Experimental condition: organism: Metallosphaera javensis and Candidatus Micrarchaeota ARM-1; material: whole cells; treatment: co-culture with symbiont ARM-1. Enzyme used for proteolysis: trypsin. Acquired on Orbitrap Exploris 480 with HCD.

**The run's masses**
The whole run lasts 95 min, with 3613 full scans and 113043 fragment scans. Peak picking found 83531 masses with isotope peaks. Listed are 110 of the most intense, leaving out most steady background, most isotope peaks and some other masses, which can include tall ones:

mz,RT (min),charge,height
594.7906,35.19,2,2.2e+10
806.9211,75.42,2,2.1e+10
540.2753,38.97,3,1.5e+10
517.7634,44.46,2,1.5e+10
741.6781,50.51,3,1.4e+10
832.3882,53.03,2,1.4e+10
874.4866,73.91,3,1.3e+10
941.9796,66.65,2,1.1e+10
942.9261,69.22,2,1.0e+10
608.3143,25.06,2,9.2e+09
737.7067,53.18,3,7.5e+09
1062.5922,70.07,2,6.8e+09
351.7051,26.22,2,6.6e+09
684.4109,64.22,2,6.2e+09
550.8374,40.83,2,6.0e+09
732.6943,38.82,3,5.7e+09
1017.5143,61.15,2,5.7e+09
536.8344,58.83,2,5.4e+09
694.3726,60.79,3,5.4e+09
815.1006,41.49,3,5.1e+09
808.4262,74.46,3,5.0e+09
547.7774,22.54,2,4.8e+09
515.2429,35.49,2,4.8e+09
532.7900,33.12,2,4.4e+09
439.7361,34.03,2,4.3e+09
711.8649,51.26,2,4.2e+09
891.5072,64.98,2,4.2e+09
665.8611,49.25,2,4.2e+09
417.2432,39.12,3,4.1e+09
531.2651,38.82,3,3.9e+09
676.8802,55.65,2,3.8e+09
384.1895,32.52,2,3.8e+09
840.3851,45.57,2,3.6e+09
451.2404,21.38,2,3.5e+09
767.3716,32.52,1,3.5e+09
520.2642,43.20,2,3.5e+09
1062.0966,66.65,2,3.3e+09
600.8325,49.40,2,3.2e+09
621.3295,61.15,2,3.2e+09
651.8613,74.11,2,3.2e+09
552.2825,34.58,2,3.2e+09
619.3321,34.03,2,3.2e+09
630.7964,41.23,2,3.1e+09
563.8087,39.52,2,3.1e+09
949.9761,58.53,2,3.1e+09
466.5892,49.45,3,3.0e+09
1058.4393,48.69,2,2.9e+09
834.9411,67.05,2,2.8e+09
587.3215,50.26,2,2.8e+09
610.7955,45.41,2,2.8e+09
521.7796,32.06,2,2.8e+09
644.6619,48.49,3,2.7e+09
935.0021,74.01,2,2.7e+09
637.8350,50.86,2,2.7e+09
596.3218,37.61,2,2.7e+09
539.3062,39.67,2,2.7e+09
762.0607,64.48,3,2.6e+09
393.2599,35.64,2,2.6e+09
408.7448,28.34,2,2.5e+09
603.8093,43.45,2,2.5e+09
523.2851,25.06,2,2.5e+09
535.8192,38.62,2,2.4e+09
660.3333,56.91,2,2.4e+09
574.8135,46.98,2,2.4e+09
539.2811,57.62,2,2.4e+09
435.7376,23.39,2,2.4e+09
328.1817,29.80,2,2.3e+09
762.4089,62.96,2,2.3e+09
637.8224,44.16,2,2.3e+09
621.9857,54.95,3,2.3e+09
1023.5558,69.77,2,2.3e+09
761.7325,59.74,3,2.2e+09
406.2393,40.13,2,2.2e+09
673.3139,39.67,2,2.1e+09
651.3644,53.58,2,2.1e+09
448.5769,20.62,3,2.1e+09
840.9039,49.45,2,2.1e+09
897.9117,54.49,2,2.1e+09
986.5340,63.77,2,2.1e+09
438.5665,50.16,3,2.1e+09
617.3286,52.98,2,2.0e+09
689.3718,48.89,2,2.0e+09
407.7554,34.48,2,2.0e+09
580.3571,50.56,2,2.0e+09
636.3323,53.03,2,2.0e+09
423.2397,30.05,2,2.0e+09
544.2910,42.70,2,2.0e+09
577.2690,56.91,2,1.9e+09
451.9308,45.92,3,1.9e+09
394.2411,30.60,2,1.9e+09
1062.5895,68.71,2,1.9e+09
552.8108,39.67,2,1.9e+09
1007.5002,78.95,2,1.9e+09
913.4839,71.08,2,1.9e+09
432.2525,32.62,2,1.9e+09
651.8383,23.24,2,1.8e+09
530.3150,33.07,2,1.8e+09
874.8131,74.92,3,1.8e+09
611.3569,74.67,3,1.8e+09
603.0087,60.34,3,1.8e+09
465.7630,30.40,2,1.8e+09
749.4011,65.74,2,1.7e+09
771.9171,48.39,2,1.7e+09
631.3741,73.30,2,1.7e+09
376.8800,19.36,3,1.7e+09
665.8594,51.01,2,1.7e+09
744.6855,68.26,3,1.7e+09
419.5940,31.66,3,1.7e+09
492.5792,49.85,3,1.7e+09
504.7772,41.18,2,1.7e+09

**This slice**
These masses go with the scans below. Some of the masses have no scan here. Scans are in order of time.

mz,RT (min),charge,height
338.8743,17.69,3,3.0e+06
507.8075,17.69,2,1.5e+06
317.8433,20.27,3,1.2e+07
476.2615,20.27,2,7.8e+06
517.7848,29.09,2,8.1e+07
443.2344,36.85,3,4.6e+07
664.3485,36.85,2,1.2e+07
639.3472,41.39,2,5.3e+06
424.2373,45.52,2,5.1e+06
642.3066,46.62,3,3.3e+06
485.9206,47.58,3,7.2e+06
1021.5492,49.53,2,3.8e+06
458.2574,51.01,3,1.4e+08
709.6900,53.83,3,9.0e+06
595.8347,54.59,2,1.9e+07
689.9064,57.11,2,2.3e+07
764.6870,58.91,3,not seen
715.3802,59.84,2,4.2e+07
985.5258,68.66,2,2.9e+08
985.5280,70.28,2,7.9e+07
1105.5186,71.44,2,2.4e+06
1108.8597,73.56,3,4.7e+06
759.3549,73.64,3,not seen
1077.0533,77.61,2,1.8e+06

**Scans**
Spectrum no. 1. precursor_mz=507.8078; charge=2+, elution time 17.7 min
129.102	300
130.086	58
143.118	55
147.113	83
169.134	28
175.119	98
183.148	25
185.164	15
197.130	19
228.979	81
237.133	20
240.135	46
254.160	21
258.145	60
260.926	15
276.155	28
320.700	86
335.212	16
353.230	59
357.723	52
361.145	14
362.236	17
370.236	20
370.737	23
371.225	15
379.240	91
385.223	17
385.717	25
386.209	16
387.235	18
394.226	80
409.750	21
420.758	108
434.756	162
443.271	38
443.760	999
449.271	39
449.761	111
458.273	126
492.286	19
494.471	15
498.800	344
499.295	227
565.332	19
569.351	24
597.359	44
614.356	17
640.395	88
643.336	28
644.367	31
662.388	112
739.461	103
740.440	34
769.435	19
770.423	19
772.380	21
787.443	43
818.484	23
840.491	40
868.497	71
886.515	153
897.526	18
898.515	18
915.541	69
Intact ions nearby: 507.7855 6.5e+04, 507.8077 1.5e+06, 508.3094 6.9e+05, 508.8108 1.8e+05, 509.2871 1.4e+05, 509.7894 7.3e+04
Call: VPRPFK(me)EK
How sure: highly likely, 90%
Peak assignments: 498.800 [p-H2O^2], 129.102 [y1-H2O], 499.295 [p-NH3^2], 434.756 [b7^2], 458.273 [y7^2], 662.388 [y5], 449.761 [y7-NH3^2], 739.461 [b6], 640.395 [int. PRPFK(me)], 147.113 [y1], 868.497 [b7], 915.541 [y7], 258.145 [y2-H2O], 353.230 [b3], 130.086 [y1-NH3], 597.359 [b5], 449.271 [y7-H2O^2], 644.367 [y5-H2O], 276.155 [y2], 169.134 [a2], 818.484 [y6], 254.160 [int. PR], 409.750 [y6^2], 370.236 [b6^2], 769.435 [int. PRPFK(me)E], 197.130 [b2], 565.332 [y4], 898.515 [y7-NH3], 897.526 [y7-H2O]

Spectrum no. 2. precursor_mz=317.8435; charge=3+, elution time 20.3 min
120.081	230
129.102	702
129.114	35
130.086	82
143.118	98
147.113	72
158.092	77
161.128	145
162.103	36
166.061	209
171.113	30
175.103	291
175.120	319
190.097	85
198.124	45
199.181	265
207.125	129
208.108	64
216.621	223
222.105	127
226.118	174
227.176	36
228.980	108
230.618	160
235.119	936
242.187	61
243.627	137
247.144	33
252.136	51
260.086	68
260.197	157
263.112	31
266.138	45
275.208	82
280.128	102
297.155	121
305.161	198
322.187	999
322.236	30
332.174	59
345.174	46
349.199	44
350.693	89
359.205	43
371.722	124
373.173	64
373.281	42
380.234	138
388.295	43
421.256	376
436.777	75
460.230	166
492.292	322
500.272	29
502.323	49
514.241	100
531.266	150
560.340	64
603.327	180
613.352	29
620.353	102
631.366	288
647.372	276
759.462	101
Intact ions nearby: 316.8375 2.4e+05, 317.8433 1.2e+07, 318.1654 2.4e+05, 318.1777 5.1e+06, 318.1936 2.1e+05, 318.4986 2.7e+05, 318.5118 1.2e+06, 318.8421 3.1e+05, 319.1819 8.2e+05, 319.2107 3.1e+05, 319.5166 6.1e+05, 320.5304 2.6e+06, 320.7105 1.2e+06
Call: PHPQAVFR
How sure: almost certain, 99%
Peak assignments: 322.187 [y2], 235.119 [b2], 421.256 [y3], 492.292 [y4], 175.120 [y1], 120.081 [Imm-F], 305.161 [y2-NH3], 603.327 [y5-NH3], 226.118 [int. PQ], 460.230 [b4], 230.618 [b4^2], 531.266 [b5], 207.125 [a2], 222.105 [b4-NH3^2], 297.155 [int. PQA], 620.353 [y5], 514.241 [b5-NH3], 143.118 [int. AV-CO], 350.693 [y6-NH3^2], 158.092 [y1-NH3], 332.174 [b3], 266.138 [b5^2], 198.124 [int. PQ-CO], 359.205 [y6^2], 129.114 [Imm-R], 247.144 [int. VF], 171.113 [int. AV]

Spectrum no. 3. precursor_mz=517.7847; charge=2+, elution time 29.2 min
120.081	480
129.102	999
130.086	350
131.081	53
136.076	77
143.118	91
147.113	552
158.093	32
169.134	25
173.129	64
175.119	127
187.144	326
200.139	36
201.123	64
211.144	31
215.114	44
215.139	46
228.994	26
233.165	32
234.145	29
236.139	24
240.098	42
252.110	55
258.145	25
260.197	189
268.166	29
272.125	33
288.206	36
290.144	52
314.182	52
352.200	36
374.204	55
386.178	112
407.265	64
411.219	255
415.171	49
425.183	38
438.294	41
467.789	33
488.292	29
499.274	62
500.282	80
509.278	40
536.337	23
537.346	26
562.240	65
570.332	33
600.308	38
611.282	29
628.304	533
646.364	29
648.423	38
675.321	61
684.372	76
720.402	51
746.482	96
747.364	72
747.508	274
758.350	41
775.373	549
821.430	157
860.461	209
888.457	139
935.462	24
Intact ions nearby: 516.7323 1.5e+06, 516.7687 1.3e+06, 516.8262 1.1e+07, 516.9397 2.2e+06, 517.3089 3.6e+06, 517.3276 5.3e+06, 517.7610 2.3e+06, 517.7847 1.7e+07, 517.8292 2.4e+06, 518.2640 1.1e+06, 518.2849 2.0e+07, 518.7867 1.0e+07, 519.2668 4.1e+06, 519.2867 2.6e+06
Call: unidentified

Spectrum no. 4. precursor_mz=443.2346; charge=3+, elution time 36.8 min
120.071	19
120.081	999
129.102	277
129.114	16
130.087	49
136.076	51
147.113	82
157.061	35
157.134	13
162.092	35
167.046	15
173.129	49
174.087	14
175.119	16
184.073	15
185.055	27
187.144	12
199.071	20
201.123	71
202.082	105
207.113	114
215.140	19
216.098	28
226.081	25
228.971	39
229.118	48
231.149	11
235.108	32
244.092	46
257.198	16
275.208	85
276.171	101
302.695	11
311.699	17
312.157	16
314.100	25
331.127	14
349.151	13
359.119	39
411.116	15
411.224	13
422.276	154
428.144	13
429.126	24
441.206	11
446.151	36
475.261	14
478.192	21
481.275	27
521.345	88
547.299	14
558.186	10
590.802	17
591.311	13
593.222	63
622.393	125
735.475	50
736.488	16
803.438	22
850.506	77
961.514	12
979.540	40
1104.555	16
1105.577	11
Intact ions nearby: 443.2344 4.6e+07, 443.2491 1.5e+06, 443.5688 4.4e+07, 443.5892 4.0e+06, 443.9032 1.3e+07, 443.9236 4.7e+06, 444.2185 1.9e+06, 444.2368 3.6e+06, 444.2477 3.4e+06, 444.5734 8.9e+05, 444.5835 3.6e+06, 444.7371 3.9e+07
Call: FSNEDLTVFKK
How sure: almost certain, 99%
Peak assignments: 120.081 [Imm-F], 129.102 [y1-H2O], 422.276 [y3], 622.393 [y5], 207.113 [a2], 202.082 [int. SN], 276.171 [int. FK], 521.345 [y4], 275.208 [y2], 147.113 [y1], 850.506 [y7], 201.123 [int. TV], 593.222 [b5], 735.475 [y6], 173.129 [int. TV-CO], 130.087 [y1-NH3], 229.118 [int. DL], 244.092 [int. NE], 979.540 [y8], 359.119 [int. NED], 446.151 [int. SNED], 235.108 [b2], 216.098 [int. NE-CO], 481.275 [y8-H2O^2], 226.081 [int. NE-H2O], 478.192 [b4], 215.140 [int. LT], 311.699 [y5^2], 257.198 [y2-H2O], 184.073 [int. SN-H2O], 174.087 [int. SN-CO], 331.127 [int. SNE], 547.299 [y9^2], 349.151 [b3], 187.144 [int. LT-CO], 302.695 [y5-H2O^2]

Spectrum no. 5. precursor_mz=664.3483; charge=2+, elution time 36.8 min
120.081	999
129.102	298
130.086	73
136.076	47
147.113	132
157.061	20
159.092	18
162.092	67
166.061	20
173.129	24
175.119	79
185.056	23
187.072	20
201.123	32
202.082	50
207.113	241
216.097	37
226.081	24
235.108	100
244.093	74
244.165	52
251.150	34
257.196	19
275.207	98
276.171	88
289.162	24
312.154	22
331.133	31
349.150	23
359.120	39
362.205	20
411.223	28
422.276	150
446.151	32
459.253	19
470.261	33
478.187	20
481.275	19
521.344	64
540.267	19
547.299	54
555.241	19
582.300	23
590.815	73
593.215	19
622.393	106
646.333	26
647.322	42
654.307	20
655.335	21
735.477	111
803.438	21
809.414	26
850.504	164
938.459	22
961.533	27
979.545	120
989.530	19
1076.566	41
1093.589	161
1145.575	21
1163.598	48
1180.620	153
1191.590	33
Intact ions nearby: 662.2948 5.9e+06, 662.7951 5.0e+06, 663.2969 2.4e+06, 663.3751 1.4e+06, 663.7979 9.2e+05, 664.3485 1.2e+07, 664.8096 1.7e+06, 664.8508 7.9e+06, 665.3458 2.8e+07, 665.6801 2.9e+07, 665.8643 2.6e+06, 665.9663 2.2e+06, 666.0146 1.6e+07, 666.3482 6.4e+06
Same neutral mass as scan 4, at another charge and at about the same time. The peaks in common include that scan's y2, y3, y4, y5, y6, y7, y8 and y9^2.
Call: FSNEDLTVFKK
How sure: almost certain, 99%
Peak assignments: 120.081 [Imm-F], 129.102 [y1-H2O], 207.113 [a2], 850.504 [y7], 1093.589 [y9], 1180.620 [y10], 422.276 [y3], 147.113 [y1], 979.545 [y8], 735.477 [y6], 622.393 [y5], 235.108 [b2], 275.207 [y2], 276.171 [int. FK], 244.093 [int. NE], 590.815 [y10^2], 130.086 [y1-NH3], 521.344 [y4], 547.299 [y9^2], 202.082 [int. SN], 1163.598 [y10-NH3], 1076.566 [y9-NH3], 359.120 [int. NED], 216.097 [int. NE-CO], 201.123 [int. TV], 446.151 [int. SNED], 961.533 [y8-H2O], 173.129 [int. TV-CO], 226.081 [int. NE-H2O], 349.150 [b3], 593.215 [b5], 481.275 [y8-H2O^2], 257.196 [y2-H2O]

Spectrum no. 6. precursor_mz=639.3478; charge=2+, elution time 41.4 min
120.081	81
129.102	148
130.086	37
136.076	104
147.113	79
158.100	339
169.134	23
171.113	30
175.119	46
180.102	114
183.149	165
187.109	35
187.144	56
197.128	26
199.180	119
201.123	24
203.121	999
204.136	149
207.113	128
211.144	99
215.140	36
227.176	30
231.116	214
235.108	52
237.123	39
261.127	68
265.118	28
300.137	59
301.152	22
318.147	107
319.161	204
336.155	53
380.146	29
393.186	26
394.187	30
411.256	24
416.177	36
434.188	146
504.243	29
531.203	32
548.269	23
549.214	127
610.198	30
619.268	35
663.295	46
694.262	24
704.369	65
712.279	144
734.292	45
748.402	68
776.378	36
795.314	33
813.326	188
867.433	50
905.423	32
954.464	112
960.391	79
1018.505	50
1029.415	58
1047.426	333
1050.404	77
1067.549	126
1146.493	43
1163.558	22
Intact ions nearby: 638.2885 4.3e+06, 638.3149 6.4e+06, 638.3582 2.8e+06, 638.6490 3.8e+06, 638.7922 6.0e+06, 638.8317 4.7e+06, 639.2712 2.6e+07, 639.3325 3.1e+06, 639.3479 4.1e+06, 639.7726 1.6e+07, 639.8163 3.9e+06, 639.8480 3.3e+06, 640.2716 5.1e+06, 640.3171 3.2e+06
Call: PILSYGTGGISGR
How sure: more likely than not, 75%
Peak assignments: 183.149 [a2], 1067.549 [y11], 954.464 [y10], 136.076 [Imm-Y], 211.144 [b2], 704.369 [y8], 867.433 [y9], 175.119 [y1], 411.256 [b4]

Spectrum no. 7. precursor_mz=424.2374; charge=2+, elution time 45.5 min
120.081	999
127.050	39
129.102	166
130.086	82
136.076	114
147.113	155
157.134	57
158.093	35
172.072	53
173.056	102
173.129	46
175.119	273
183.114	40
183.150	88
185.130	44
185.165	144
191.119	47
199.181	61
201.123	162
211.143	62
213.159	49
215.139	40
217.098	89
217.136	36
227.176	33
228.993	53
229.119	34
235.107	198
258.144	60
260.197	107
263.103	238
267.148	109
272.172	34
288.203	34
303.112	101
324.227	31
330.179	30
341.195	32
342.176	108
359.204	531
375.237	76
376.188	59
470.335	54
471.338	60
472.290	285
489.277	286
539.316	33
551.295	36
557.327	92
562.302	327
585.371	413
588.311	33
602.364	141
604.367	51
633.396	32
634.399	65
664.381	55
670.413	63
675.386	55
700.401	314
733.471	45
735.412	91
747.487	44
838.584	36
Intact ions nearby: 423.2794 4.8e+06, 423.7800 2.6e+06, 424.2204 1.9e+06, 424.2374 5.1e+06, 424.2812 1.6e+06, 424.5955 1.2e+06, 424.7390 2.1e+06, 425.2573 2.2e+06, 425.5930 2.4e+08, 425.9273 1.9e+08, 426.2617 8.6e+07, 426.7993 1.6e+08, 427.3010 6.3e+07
Call: EVSLFPR
How sure: less likely, 35%
Peak assignments: 120.081 [Imm-F], 700.401 [y6-H2O], 175.119 [y1], 201.123 [a2], 158.093 [y1-NH3], 272.172 [y2], 229.119 [b2]

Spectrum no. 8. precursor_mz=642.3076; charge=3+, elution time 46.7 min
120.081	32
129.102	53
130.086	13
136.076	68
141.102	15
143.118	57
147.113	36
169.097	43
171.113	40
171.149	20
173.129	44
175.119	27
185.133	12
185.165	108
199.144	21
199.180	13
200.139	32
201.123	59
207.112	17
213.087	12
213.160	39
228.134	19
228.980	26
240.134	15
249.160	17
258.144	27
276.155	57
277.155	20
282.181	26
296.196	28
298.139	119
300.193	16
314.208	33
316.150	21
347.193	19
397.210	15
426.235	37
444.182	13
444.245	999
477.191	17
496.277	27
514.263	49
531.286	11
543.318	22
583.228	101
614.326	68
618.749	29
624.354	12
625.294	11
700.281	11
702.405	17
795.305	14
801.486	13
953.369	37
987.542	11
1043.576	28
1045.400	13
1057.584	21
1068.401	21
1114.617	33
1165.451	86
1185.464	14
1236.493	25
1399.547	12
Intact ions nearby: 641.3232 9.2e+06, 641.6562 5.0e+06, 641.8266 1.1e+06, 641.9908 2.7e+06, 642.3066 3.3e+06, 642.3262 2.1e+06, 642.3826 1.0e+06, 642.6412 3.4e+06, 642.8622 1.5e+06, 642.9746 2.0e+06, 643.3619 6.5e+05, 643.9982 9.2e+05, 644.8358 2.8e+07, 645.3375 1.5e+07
Call: VISLLYAPDGTC(cam)HYC(cam)R
How sure: almost certain, 99%
Peak assignments: 185.165 [a2], 583.228 [y9^2], 1165.451 [y9], 136.076 [Imm-Y], 213.160 [b2], 953.369 [y7], 314.208 [int. ISL], 618.749 [y10^2], 296.196 [int. ISL-H2O], 175.119 [y1], 282.181 [b3-H2O], 1236.493 [y10], 1068.401 [y8], 477.191 [y7^2], 300.193 [b3], 795.305 [y5], 1399.547 [y11], 700.281 [y11^2]

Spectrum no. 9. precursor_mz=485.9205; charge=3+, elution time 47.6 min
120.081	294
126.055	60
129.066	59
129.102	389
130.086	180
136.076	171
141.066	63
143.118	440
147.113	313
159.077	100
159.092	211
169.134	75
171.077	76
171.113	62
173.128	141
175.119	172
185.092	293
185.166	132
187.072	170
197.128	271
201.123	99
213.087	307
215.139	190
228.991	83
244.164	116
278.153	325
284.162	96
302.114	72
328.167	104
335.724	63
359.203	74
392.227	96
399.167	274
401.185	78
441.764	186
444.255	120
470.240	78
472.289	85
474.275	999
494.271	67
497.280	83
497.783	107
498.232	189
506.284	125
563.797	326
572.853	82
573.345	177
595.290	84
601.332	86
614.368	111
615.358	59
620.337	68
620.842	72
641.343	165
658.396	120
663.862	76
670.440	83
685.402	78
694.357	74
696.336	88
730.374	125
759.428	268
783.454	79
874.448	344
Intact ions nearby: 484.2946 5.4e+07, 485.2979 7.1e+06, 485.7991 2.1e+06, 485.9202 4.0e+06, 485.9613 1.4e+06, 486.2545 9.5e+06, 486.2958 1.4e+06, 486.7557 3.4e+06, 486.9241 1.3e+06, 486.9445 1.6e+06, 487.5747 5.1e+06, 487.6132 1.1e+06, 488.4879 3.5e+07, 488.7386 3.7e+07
Call: ESLDEVK(me)FTAFR
How sure: highly likely, 90%
Peak assignments: 563.797 [y9^2], 120.081 [Imm-F], 441.764 [y7^2], 175.119 [y1], 641.343 [y5], 506.284 [y8^2], 392.227 [y6^2], 497.280 [y8-H2O^2], 783.454 [y6], 663.862 [y11^2], 620.842 [y10^2+i], 620.337 [y10^2], 494.271 [y4]

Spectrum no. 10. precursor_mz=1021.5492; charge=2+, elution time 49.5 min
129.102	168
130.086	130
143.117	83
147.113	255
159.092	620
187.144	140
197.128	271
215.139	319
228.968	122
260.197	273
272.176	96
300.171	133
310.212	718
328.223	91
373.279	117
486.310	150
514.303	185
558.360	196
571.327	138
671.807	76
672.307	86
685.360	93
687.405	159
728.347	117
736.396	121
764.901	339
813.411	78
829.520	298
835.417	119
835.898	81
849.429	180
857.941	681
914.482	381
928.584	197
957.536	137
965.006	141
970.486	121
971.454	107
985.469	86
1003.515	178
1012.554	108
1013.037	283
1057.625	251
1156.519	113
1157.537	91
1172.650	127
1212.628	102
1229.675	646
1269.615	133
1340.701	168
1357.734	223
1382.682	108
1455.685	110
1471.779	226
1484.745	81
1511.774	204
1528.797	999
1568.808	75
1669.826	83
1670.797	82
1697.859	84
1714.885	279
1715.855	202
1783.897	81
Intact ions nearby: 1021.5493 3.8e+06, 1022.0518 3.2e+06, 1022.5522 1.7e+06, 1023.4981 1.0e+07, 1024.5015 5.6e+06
Call: LTLWGNQGDEVK(me)EGQIIK
How sure: highly likely, 90%
Peak assignments: 1528.797 [y14], 310.212 [b3-H2O], 857.941 [y15^2], 1229.675 [y11], 159.092 [Imm-W], 914.482 [y16^2], 764.901 [y14^2], 215.139 [b2], 829.520 [y7], 1013.037 [p-NH3^2], 1714.885 [y15], 260.197 [y2], 197.128 [b2-H2O], 147.113 [y1], 1057.625 [y9], 1471.779 [y13], 1357.734 [y12], 1511.774 [y14-NH3], 928.584 [y8], 558.360 [y5], 514.303 [b4], 849.429 [y15-NH3^2], 1340.701 [y12-NH3], 129.102 [y1-H2O], 687.405 [y6], 486.310 [a4], 965.006 [y17^2], 187.144 [a2], 571.327 [b5], 300.171 [int. LW], 130.086 [y1-NH3], 1172.650 [y10], 736.396 [y13^2], 835.417 [b15^2], 373.279 [y3], 1012.554 [p-H2O^2], 272.176 [int. LW-CO], 685.360 [b6], 328.223 [b3], 985.469 [b9], 1697.859 [y15-NH3], 1669.826 [b15], 1484.745 [b13]

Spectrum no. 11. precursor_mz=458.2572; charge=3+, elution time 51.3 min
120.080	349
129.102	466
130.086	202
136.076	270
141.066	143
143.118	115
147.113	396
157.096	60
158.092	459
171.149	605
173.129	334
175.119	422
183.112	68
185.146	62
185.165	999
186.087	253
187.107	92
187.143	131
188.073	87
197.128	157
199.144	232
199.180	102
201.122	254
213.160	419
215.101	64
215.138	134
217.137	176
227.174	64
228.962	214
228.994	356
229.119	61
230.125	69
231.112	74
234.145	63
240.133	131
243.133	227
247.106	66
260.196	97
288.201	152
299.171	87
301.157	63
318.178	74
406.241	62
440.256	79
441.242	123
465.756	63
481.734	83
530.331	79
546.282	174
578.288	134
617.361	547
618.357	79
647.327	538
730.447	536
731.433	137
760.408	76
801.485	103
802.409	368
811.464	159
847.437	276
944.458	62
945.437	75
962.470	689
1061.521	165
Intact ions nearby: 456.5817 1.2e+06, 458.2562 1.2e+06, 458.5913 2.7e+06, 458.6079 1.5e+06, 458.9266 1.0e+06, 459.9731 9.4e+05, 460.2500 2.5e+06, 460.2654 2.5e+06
Call: LVVVDSITSHFR
How sure: almost certain, 99%
Peak assignments: 185.165 [a2], 962.470 [y8], 647.327 [y5], 158.092 [y1-NH3], 175.119 [y1], 213.160 [b2], 120.080 [Imm-F], 847.437 [y7], 546.282 [y4], 1061.521 [y9], 481.734 [y8^2], 760.408 [y6], 945.437 [y8-NH3], 230.125 [y3^2], 944.458 [y8-H2O]

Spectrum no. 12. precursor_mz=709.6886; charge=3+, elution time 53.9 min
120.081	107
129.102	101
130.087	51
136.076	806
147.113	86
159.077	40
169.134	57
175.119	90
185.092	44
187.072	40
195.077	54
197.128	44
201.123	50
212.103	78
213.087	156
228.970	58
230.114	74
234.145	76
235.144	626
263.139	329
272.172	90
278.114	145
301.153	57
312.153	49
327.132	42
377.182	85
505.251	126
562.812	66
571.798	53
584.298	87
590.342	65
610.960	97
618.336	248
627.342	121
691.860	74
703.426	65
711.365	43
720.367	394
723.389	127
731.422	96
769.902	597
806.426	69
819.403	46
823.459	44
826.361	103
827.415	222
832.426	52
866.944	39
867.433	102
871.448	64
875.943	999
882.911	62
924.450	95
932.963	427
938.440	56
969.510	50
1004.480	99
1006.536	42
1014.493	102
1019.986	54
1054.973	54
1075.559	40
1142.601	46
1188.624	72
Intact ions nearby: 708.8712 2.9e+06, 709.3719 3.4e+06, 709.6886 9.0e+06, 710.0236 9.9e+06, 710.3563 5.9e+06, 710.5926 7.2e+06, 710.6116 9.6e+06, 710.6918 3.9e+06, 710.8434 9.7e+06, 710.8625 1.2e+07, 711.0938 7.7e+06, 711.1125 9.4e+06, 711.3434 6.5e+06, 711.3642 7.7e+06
Call: VYNPDVGEETSITFFRPR
How sure: almost certain, 99%
Peak assignments: 875.943 [y15^2], 136.076 [Imm-Y], 235.144 [a2], 769.902 [y13^2], 932.963 [y16^2], 720.367 [y12^2], 263.139 [b2], 618.336 [y10-H2O^2], 827.415 [y14^2], 213.087 [int. PD], 278.114 [int. YN], 627.342 [y10^2], 120.081 [Imm-F], 867.433 [y15-NH3^2], 1014.493 [y17^2], 924.450 [y16-NH3^2], 272.172 [y2], 175.119 [y1], 584.298 [y15^3], 377.182 [b3], 212.103 [int. NP], 691.860 [y11^2], 806.426 [y6-NH3], 562.812 [y9^2], 201.123 [int. SI], 312.153 [int. PDV], 185.092 [int. PD-CO], 823.459 [y6], 711.365 [y12-H2O^2], 327.132 [int. NPD], 159.077 [int. GE-CO], 187.072 [int. GE], 866.944 [y15-H2O^2]

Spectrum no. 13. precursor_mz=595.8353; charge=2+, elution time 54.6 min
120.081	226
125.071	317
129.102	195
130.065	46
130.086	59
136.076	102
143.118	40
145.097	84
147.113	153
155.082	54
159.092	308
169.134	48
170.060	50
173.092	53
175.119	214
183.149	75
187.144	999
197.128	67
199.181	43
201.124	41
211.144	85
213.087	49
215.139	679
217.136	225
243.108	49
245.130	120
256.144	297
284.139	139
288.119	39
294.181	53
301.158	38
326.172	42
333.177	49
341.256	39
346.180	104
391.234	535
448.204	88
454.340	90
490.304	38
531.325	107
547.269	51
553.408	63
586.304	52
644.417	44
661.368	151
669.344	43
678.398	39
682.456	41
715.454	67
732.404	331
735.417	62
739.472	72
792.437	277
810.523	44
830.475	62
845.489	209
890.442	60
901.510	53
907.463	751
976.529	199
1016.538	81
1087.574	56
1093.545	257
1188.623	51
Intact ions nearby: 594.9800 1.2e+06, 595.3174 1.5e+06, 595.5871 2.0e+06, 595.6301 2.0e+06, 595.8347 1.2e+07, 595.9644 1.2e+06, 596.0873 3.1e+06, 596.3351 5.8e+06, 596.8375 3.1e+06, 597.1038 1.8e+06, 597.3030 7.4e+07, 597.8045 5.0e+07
Call: TLMLAGNVPFK
How sure: almost certain, 99%
Peak assignments: 187.144 [a2], 215.139 [b2], 391.234 [y3], 732.404 [y7], 120.081 [Imm-F], 217.136 [int. LM-CO], 845.489 [y8], 976.529 [y9], 129.102 [y1-H2O], 147.113 [y1], 661.368 [y6], 245.130 [int. LM], 346.180 [b3], 197.128 [b2-H2O], 130.086 [y1-NH3], 294.181 [y2], 243.108 [int. AGN], 490.304 [y4]

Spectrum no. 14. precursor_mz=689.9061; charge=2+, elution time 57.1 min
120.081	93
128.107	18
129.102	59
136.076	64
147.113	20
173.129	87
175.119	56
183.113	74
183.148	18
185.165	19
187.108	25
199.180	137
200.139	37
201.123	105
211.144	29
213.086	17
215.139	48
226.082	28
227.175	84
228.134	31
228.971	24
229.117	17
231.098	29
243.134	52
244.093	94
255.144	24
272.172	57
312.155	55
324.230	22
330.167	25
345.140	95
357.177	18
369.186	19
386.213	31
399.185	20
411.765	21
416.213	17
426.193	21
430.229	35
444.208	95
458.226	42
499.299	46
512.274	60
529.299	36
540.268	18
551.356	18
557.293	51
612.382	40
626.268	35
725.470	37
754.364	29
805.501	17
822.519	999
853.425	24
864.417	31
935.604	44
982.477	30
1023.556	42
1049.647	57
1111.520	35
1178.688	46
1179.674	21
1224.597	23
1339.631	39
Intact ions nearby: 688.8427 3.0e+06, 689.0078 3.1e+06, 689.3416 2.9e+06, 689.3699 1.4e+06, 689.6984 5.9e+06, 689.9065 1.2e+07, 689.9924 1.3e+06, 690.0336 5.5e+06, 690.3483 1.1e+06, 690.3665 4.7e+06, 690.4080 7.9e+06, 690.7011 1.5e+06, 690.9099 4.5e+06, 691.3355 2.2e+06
Call: unassigned

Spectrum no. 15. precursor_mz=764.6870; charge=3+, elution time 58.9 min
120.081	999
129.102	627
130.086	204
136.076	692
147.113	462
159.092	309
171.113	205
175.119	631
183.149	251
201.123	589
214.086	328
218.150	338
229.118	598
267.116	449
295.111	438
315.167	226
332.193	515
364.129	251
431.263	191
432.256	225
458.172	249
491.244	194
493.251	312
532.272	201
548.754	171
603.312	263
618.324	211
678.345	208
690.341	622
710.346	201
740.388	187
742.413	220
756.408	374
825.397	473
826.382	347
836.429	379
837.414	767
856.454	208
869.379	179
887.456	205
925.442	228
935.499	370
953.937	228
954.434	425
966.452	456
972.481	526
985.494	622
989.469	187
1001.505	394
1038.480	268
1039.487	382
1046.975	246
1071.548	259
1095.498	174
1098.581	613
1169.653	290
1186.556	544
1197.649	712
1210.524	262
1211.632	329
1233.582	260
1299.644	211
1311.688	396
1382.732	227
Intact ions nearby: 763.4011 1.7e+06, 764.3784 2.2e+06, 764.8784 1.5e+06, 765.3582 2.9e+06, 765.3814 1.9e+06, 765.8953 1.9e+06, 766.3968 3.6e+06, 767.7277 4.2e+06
Call: KFNEVFAVM(ox)DEEFSAELDR
How sure: almost certain, 99%
Peak assignments: 120.081 [Imm-F], 837.414 [y7], 175.119 [y1], 690.341 [y6], 966.452 [y8], 836.429 [b7], 935.499 [b8], 603.312 [y5], 1210.524 [y10], 618.324 [b5], 532.272 [y4], 1095.498 [y9]

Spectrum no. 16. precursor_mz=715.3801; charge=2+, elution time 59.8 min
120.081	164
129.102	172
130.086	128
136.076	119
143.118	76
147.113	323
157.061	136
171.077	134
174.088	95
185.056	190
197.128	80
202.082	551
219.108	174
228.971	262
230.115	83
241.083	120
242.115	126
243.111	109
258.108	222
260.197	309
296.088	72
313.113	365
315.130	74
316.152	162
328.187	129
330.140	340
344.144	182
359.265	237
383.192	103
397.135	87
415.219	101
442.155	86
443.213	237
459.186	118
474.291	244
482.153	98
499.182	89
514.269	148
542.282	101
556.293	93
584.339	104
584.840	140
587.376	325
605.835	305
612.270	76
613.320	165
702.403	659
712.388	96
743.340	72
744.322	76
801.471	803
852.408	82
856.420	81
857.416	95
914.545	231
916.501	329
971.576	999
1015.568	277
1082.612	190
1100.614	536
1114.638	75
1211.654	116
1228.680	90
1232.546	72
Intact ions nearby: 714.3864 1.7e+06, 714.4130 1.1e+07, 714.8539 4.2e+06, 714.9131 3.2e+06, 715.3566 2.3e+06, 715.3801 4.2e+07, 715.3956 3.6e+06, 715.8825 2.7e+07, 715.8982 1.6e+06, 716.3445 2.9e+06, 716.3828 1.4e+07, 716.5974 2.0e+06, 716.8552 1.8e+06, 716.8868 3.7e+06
Call: SNQEGLVDLN(deam)VLK
How sure: almost certain, 99%
Peak assignments: 971.576 [y9], 801.471 [y7], 702.403 [y6], 202.082 [b2], 1100.614 [y10], 313.113 [b3-NH3], 330.140 [b3], 587.376 [y5], 147.113 [y1], 260.197 [y2], 605.835 [y11-H2O^2], 474.291 [y4], 443.213 [int. VDLN(deam)], 359.265 [y3], 258.108 [int. QE], 185.056 [b2-NH3], 1082.612 [y10-H2O], 344.144 [int. DLN(deam)], 129.102 [y1-H2O], 328.187 [int. LVD], 130.086 [y1-NH3], 459.186 [b4], 1211.654 [y11-NH3], 174.088 [a2], 1228.680 [y11], 499.182 [b5-NH3], 442.155 [b4-NH3], 230.115 [int. QE-CO], 315.130 [int. QEG]

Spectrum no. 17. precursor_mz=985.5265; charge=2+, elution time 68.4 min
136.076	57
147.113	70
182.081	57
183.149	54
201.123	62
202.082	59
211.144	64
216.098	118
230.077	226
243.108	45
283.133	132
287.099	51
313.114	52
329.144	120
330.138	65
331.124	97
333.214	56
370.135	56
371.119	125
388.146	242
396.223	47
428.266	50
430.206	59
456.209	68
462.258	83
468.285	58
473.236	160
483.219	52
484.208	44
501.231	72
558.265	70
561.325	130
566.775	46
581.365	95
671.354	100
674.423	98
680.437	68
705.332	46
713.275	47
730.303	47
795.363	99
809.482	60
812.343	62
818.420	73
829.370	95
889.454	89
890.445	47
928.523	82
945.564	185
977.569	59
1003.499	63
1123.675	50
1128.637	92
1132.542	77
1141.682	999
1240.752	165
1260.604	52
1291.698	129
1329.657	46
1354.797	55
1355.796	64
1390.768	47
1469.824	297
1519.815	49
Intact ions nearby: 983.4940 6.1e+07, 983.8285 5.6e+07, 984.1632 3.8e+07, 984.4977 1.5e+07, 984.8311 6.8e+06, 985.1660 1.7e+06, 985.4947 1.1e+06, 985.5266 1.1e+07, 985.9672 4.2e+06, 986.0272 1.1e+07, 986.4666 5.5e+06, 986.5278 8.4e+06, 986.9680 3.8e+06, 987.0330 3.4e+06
Call: unassigned

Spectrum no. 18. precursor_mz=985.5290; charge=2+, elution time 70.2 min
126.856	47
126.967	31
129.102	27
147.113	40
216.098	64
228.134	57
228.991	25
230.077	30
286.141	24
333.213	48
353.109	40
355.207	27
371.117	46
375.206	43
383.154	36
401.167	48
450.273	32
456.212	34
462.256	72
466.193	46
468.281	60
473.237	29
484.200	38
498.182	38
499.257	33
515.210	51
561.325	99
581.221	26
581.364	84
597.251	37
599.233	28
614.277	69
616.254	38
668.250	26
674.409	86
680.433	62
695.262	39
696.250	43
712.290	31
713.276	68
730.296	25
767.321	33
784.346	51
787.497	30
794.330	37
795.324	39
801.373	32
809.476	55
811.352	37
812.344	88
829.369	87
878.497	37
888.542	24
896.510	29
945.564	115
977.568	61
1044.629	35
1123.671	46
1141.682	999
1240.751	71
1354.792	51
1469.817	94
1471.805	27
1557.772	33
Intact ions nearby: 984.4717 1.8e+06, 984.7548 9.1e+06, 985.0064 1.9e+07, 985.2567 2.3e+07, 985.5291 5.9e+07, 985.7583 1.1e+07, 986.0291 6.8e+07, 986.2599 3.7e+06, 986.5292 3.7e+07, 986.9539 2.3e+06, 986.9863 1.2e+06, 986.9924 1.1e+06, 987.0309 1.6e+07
Call: none found

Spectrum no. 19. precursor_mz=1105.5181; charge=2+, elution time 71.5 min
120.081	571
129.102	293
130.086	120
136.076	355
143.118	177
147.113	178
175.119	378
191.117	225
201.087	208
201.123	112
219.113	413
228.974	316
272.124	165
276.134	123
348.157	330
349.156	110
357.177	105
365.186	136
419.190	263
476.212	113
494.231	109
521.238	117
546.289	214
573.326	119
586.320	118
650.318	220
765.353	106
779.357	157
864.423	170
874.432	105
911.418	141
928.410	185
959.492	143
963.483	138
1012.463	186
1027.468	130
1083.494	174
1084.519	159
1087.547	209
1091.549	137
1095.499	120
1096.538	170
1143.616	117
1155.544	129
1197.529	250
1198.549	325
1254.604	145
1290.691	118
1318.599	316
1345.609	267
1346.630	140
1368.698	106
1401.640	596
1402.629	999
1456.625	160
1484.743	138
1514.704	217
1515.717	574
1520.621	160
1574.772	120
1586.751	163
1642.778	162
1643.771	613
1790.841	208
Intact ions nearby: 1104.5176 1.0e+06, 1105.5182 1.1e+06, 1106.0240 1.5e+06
Call: FAEAFGALGFNATSYDEIER as its M+2 isotope
How sure: highly likely, 95%
Peak assignments: 1643.771 [y15+i], 1401.640 [y12], 1515.717 [y13+i], 120.081 [Imm-F], 219.113 [b2], 175.119 [y1], 136.076 [Imm-Y], 348.157 [b3], 419.190 [b4], 1197.529 [y10], 191.117 [a2], 1514.704 [y13], 546.289 [y4], 1012.463 [y8], 1083.494 [y9], 864.423 [b9], 272.124 [int. AEA], 1642.778 [y15], 911.418 [y7], 276.134 [int. AFG], 1095.499 [p-H2O^2]

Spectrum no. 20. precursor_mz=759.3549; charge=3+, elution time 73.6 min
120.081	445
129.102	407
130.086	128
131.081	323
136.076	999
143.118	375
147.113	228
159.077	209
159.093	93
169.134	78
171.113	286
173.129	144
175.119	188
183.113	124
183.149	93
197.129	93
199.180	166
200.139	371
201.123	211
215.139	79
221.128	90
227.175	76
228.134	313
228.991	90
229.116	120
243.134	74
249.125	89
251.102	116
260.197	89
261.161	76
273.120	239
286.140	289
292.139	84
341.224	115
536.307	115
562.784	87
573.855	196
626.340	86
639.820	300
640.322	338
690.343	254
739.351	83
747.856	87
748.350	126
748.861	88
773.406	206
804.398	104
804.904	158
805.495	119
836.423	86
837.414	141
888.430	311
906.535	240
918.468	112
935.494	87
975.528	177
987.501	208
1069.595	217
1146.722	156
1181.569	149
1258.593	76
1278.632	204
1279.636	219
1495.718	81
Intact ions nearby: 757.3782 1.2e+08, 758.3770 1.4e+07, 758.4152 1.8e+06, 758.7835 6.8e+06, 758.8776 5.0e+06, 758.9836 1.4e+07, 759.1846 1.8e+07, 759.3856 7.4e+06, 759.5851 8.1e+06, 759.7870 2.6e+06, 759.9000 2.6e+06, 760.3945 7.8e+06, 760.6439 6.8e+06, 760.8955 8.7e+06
Relative to scan 15, the neutral mass is about 16.00 Da lighter. Recurring here: scan 15's b7, b8, y1, y6 and y7.
Call: KFNEVFAVMDEEFSAELDR
How sure: highly likely, 90%
Peak assignments: 120.081 [Imm-F], 690.343 [y6], 273.120 [y2-NH3], 175.119 [y1], 1181.569 [b10], 837.414 [y7], 918.468 [b8-NH3], 935.494 [b8], 836.423 [b7]

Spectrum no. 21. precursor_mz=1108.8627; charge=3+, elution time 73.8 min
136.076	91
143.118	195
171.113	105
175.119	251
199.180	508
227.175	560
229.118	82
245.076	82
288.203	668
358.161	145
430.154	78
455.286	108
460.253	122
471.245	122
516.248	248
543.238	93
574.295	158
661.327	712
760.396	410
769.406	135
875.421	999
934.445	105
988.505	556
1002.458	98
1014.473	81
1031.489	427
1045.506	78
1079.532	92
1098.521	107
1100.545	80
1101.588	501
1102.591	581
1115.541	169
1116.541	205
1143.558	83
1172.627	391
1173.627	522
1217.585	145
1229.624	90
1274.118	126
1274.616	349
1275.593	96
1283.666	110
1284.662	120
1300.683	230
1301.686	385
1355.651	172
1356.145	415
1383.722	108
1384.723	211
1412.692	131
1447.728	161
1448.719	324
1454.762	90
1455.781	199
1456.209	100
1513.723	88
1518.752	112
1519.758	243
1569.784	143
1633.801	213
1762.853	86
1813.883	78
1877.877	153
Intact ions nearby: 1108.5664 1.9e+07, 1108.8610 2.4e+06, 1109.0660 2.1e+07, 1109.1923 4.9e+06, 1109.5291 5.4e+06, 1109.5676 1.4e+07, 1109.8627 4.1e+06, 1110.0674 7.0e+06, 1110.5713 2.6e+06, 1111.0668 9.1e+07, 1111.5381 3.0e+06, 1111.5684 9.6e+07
Call: unidentified

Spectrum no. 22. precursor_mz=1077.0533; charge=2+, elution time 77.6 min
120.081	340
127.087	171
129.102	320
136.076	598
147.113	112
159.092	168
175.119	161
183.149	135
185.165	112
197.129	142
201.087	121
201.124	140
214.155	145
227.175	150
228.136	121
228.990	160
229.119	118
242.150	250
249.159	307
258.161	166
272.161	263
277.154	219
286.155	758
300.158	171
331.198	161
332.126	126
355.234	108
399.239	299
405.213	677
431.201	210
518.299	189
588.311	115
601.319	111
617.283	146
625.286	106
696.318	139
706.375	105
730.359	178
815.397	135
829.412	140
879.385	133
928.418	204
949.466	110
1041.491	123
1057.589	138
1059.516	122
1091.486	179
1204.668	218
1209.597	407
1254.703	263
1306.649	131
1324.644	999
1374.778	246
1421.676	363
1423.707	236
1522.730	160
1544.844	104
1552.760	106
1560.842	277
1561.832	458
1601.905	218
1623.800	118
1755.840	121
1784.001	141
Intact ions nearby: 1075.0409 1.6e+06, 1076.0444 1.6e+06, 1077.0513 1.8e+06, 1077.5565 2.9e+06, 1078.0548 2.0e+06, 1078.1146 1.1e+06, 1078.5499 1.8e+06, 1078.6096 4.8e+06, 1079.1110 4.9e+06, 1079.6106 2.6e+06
Call: YIQILTPDPYGWLFDPSK
How sure: almost certain, 99%
Peak assignments: 405.213 [b3], 136.076 [Imm-Y], 1209.597 [y10], 1421.676 [y12], 120.081 [Imm-F], 129.102 [y1-H2O], 249.159 [a2], 277.154 [b2], 518.299 [b4], 159.092 [Imm-W], 331.198 [y3], 1522.730 [y13], 147.113 [y1], 355.234 [int. IQI], 706.375 [y6]
Likely co-fragmented peptide: VWIMAEVPSVITMADEFSK [z=2] - 286.155 [b2], 399.239 [b3], 601.319 [b5], 625.286 [y5], 696.318 [y6], 730.359 [b6], 1041.491 [y9], 1324.644 [y12], 1423.707 [y13], 1552.760 [y14], 1623.800 [y15]

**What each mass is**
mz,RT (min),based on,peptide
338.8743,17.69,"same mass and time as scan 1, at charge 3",VPRPFK(me)EK
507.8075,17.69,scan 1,VPRPFK(me)EK
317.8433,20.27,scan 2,PHPQAVFR
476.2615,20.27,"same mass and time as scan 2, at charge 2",PHPQAVFR
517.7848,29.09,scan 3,unassigned
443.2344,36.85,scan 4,FSNEDLTVFKK
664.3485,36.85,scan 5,FSNEDLTVFKK
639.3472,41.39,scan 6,PILSYGTGGISGR (uncertain)
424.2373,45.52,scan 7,EVSLFPR (only a guess)
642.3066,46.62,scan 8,VISLLYAPDGTC(cam)HYC(cam)R
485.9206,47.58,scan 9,ESLDEVK(me)FTAFR
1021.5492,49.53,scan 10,LTLWGNQGDEVK(me)EGQIIK
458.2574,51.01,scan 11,LVVVDSITSHFR
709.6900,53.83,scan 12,VYNPDVGEETSITFFRPR
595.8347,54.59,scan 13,TLMLAGNVPFK
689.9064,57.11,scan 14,unassigned
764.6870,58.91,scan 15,KFNEVFAVM(ox)DEEFSAELDR
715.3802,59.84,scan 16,SNQEGLVDLN(deam)VLK
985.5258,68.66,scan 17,unassigned
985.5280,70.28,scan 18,unassigned
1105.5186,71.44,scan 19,FAEAFGALGFNATSYDEIER as its M+2 isotope
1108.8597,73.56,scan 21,unassigned
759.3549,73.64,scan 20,KFNEVFAVMDEEFSAELDR
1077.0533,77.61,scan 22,YIQILTPDPYGWLFDPSK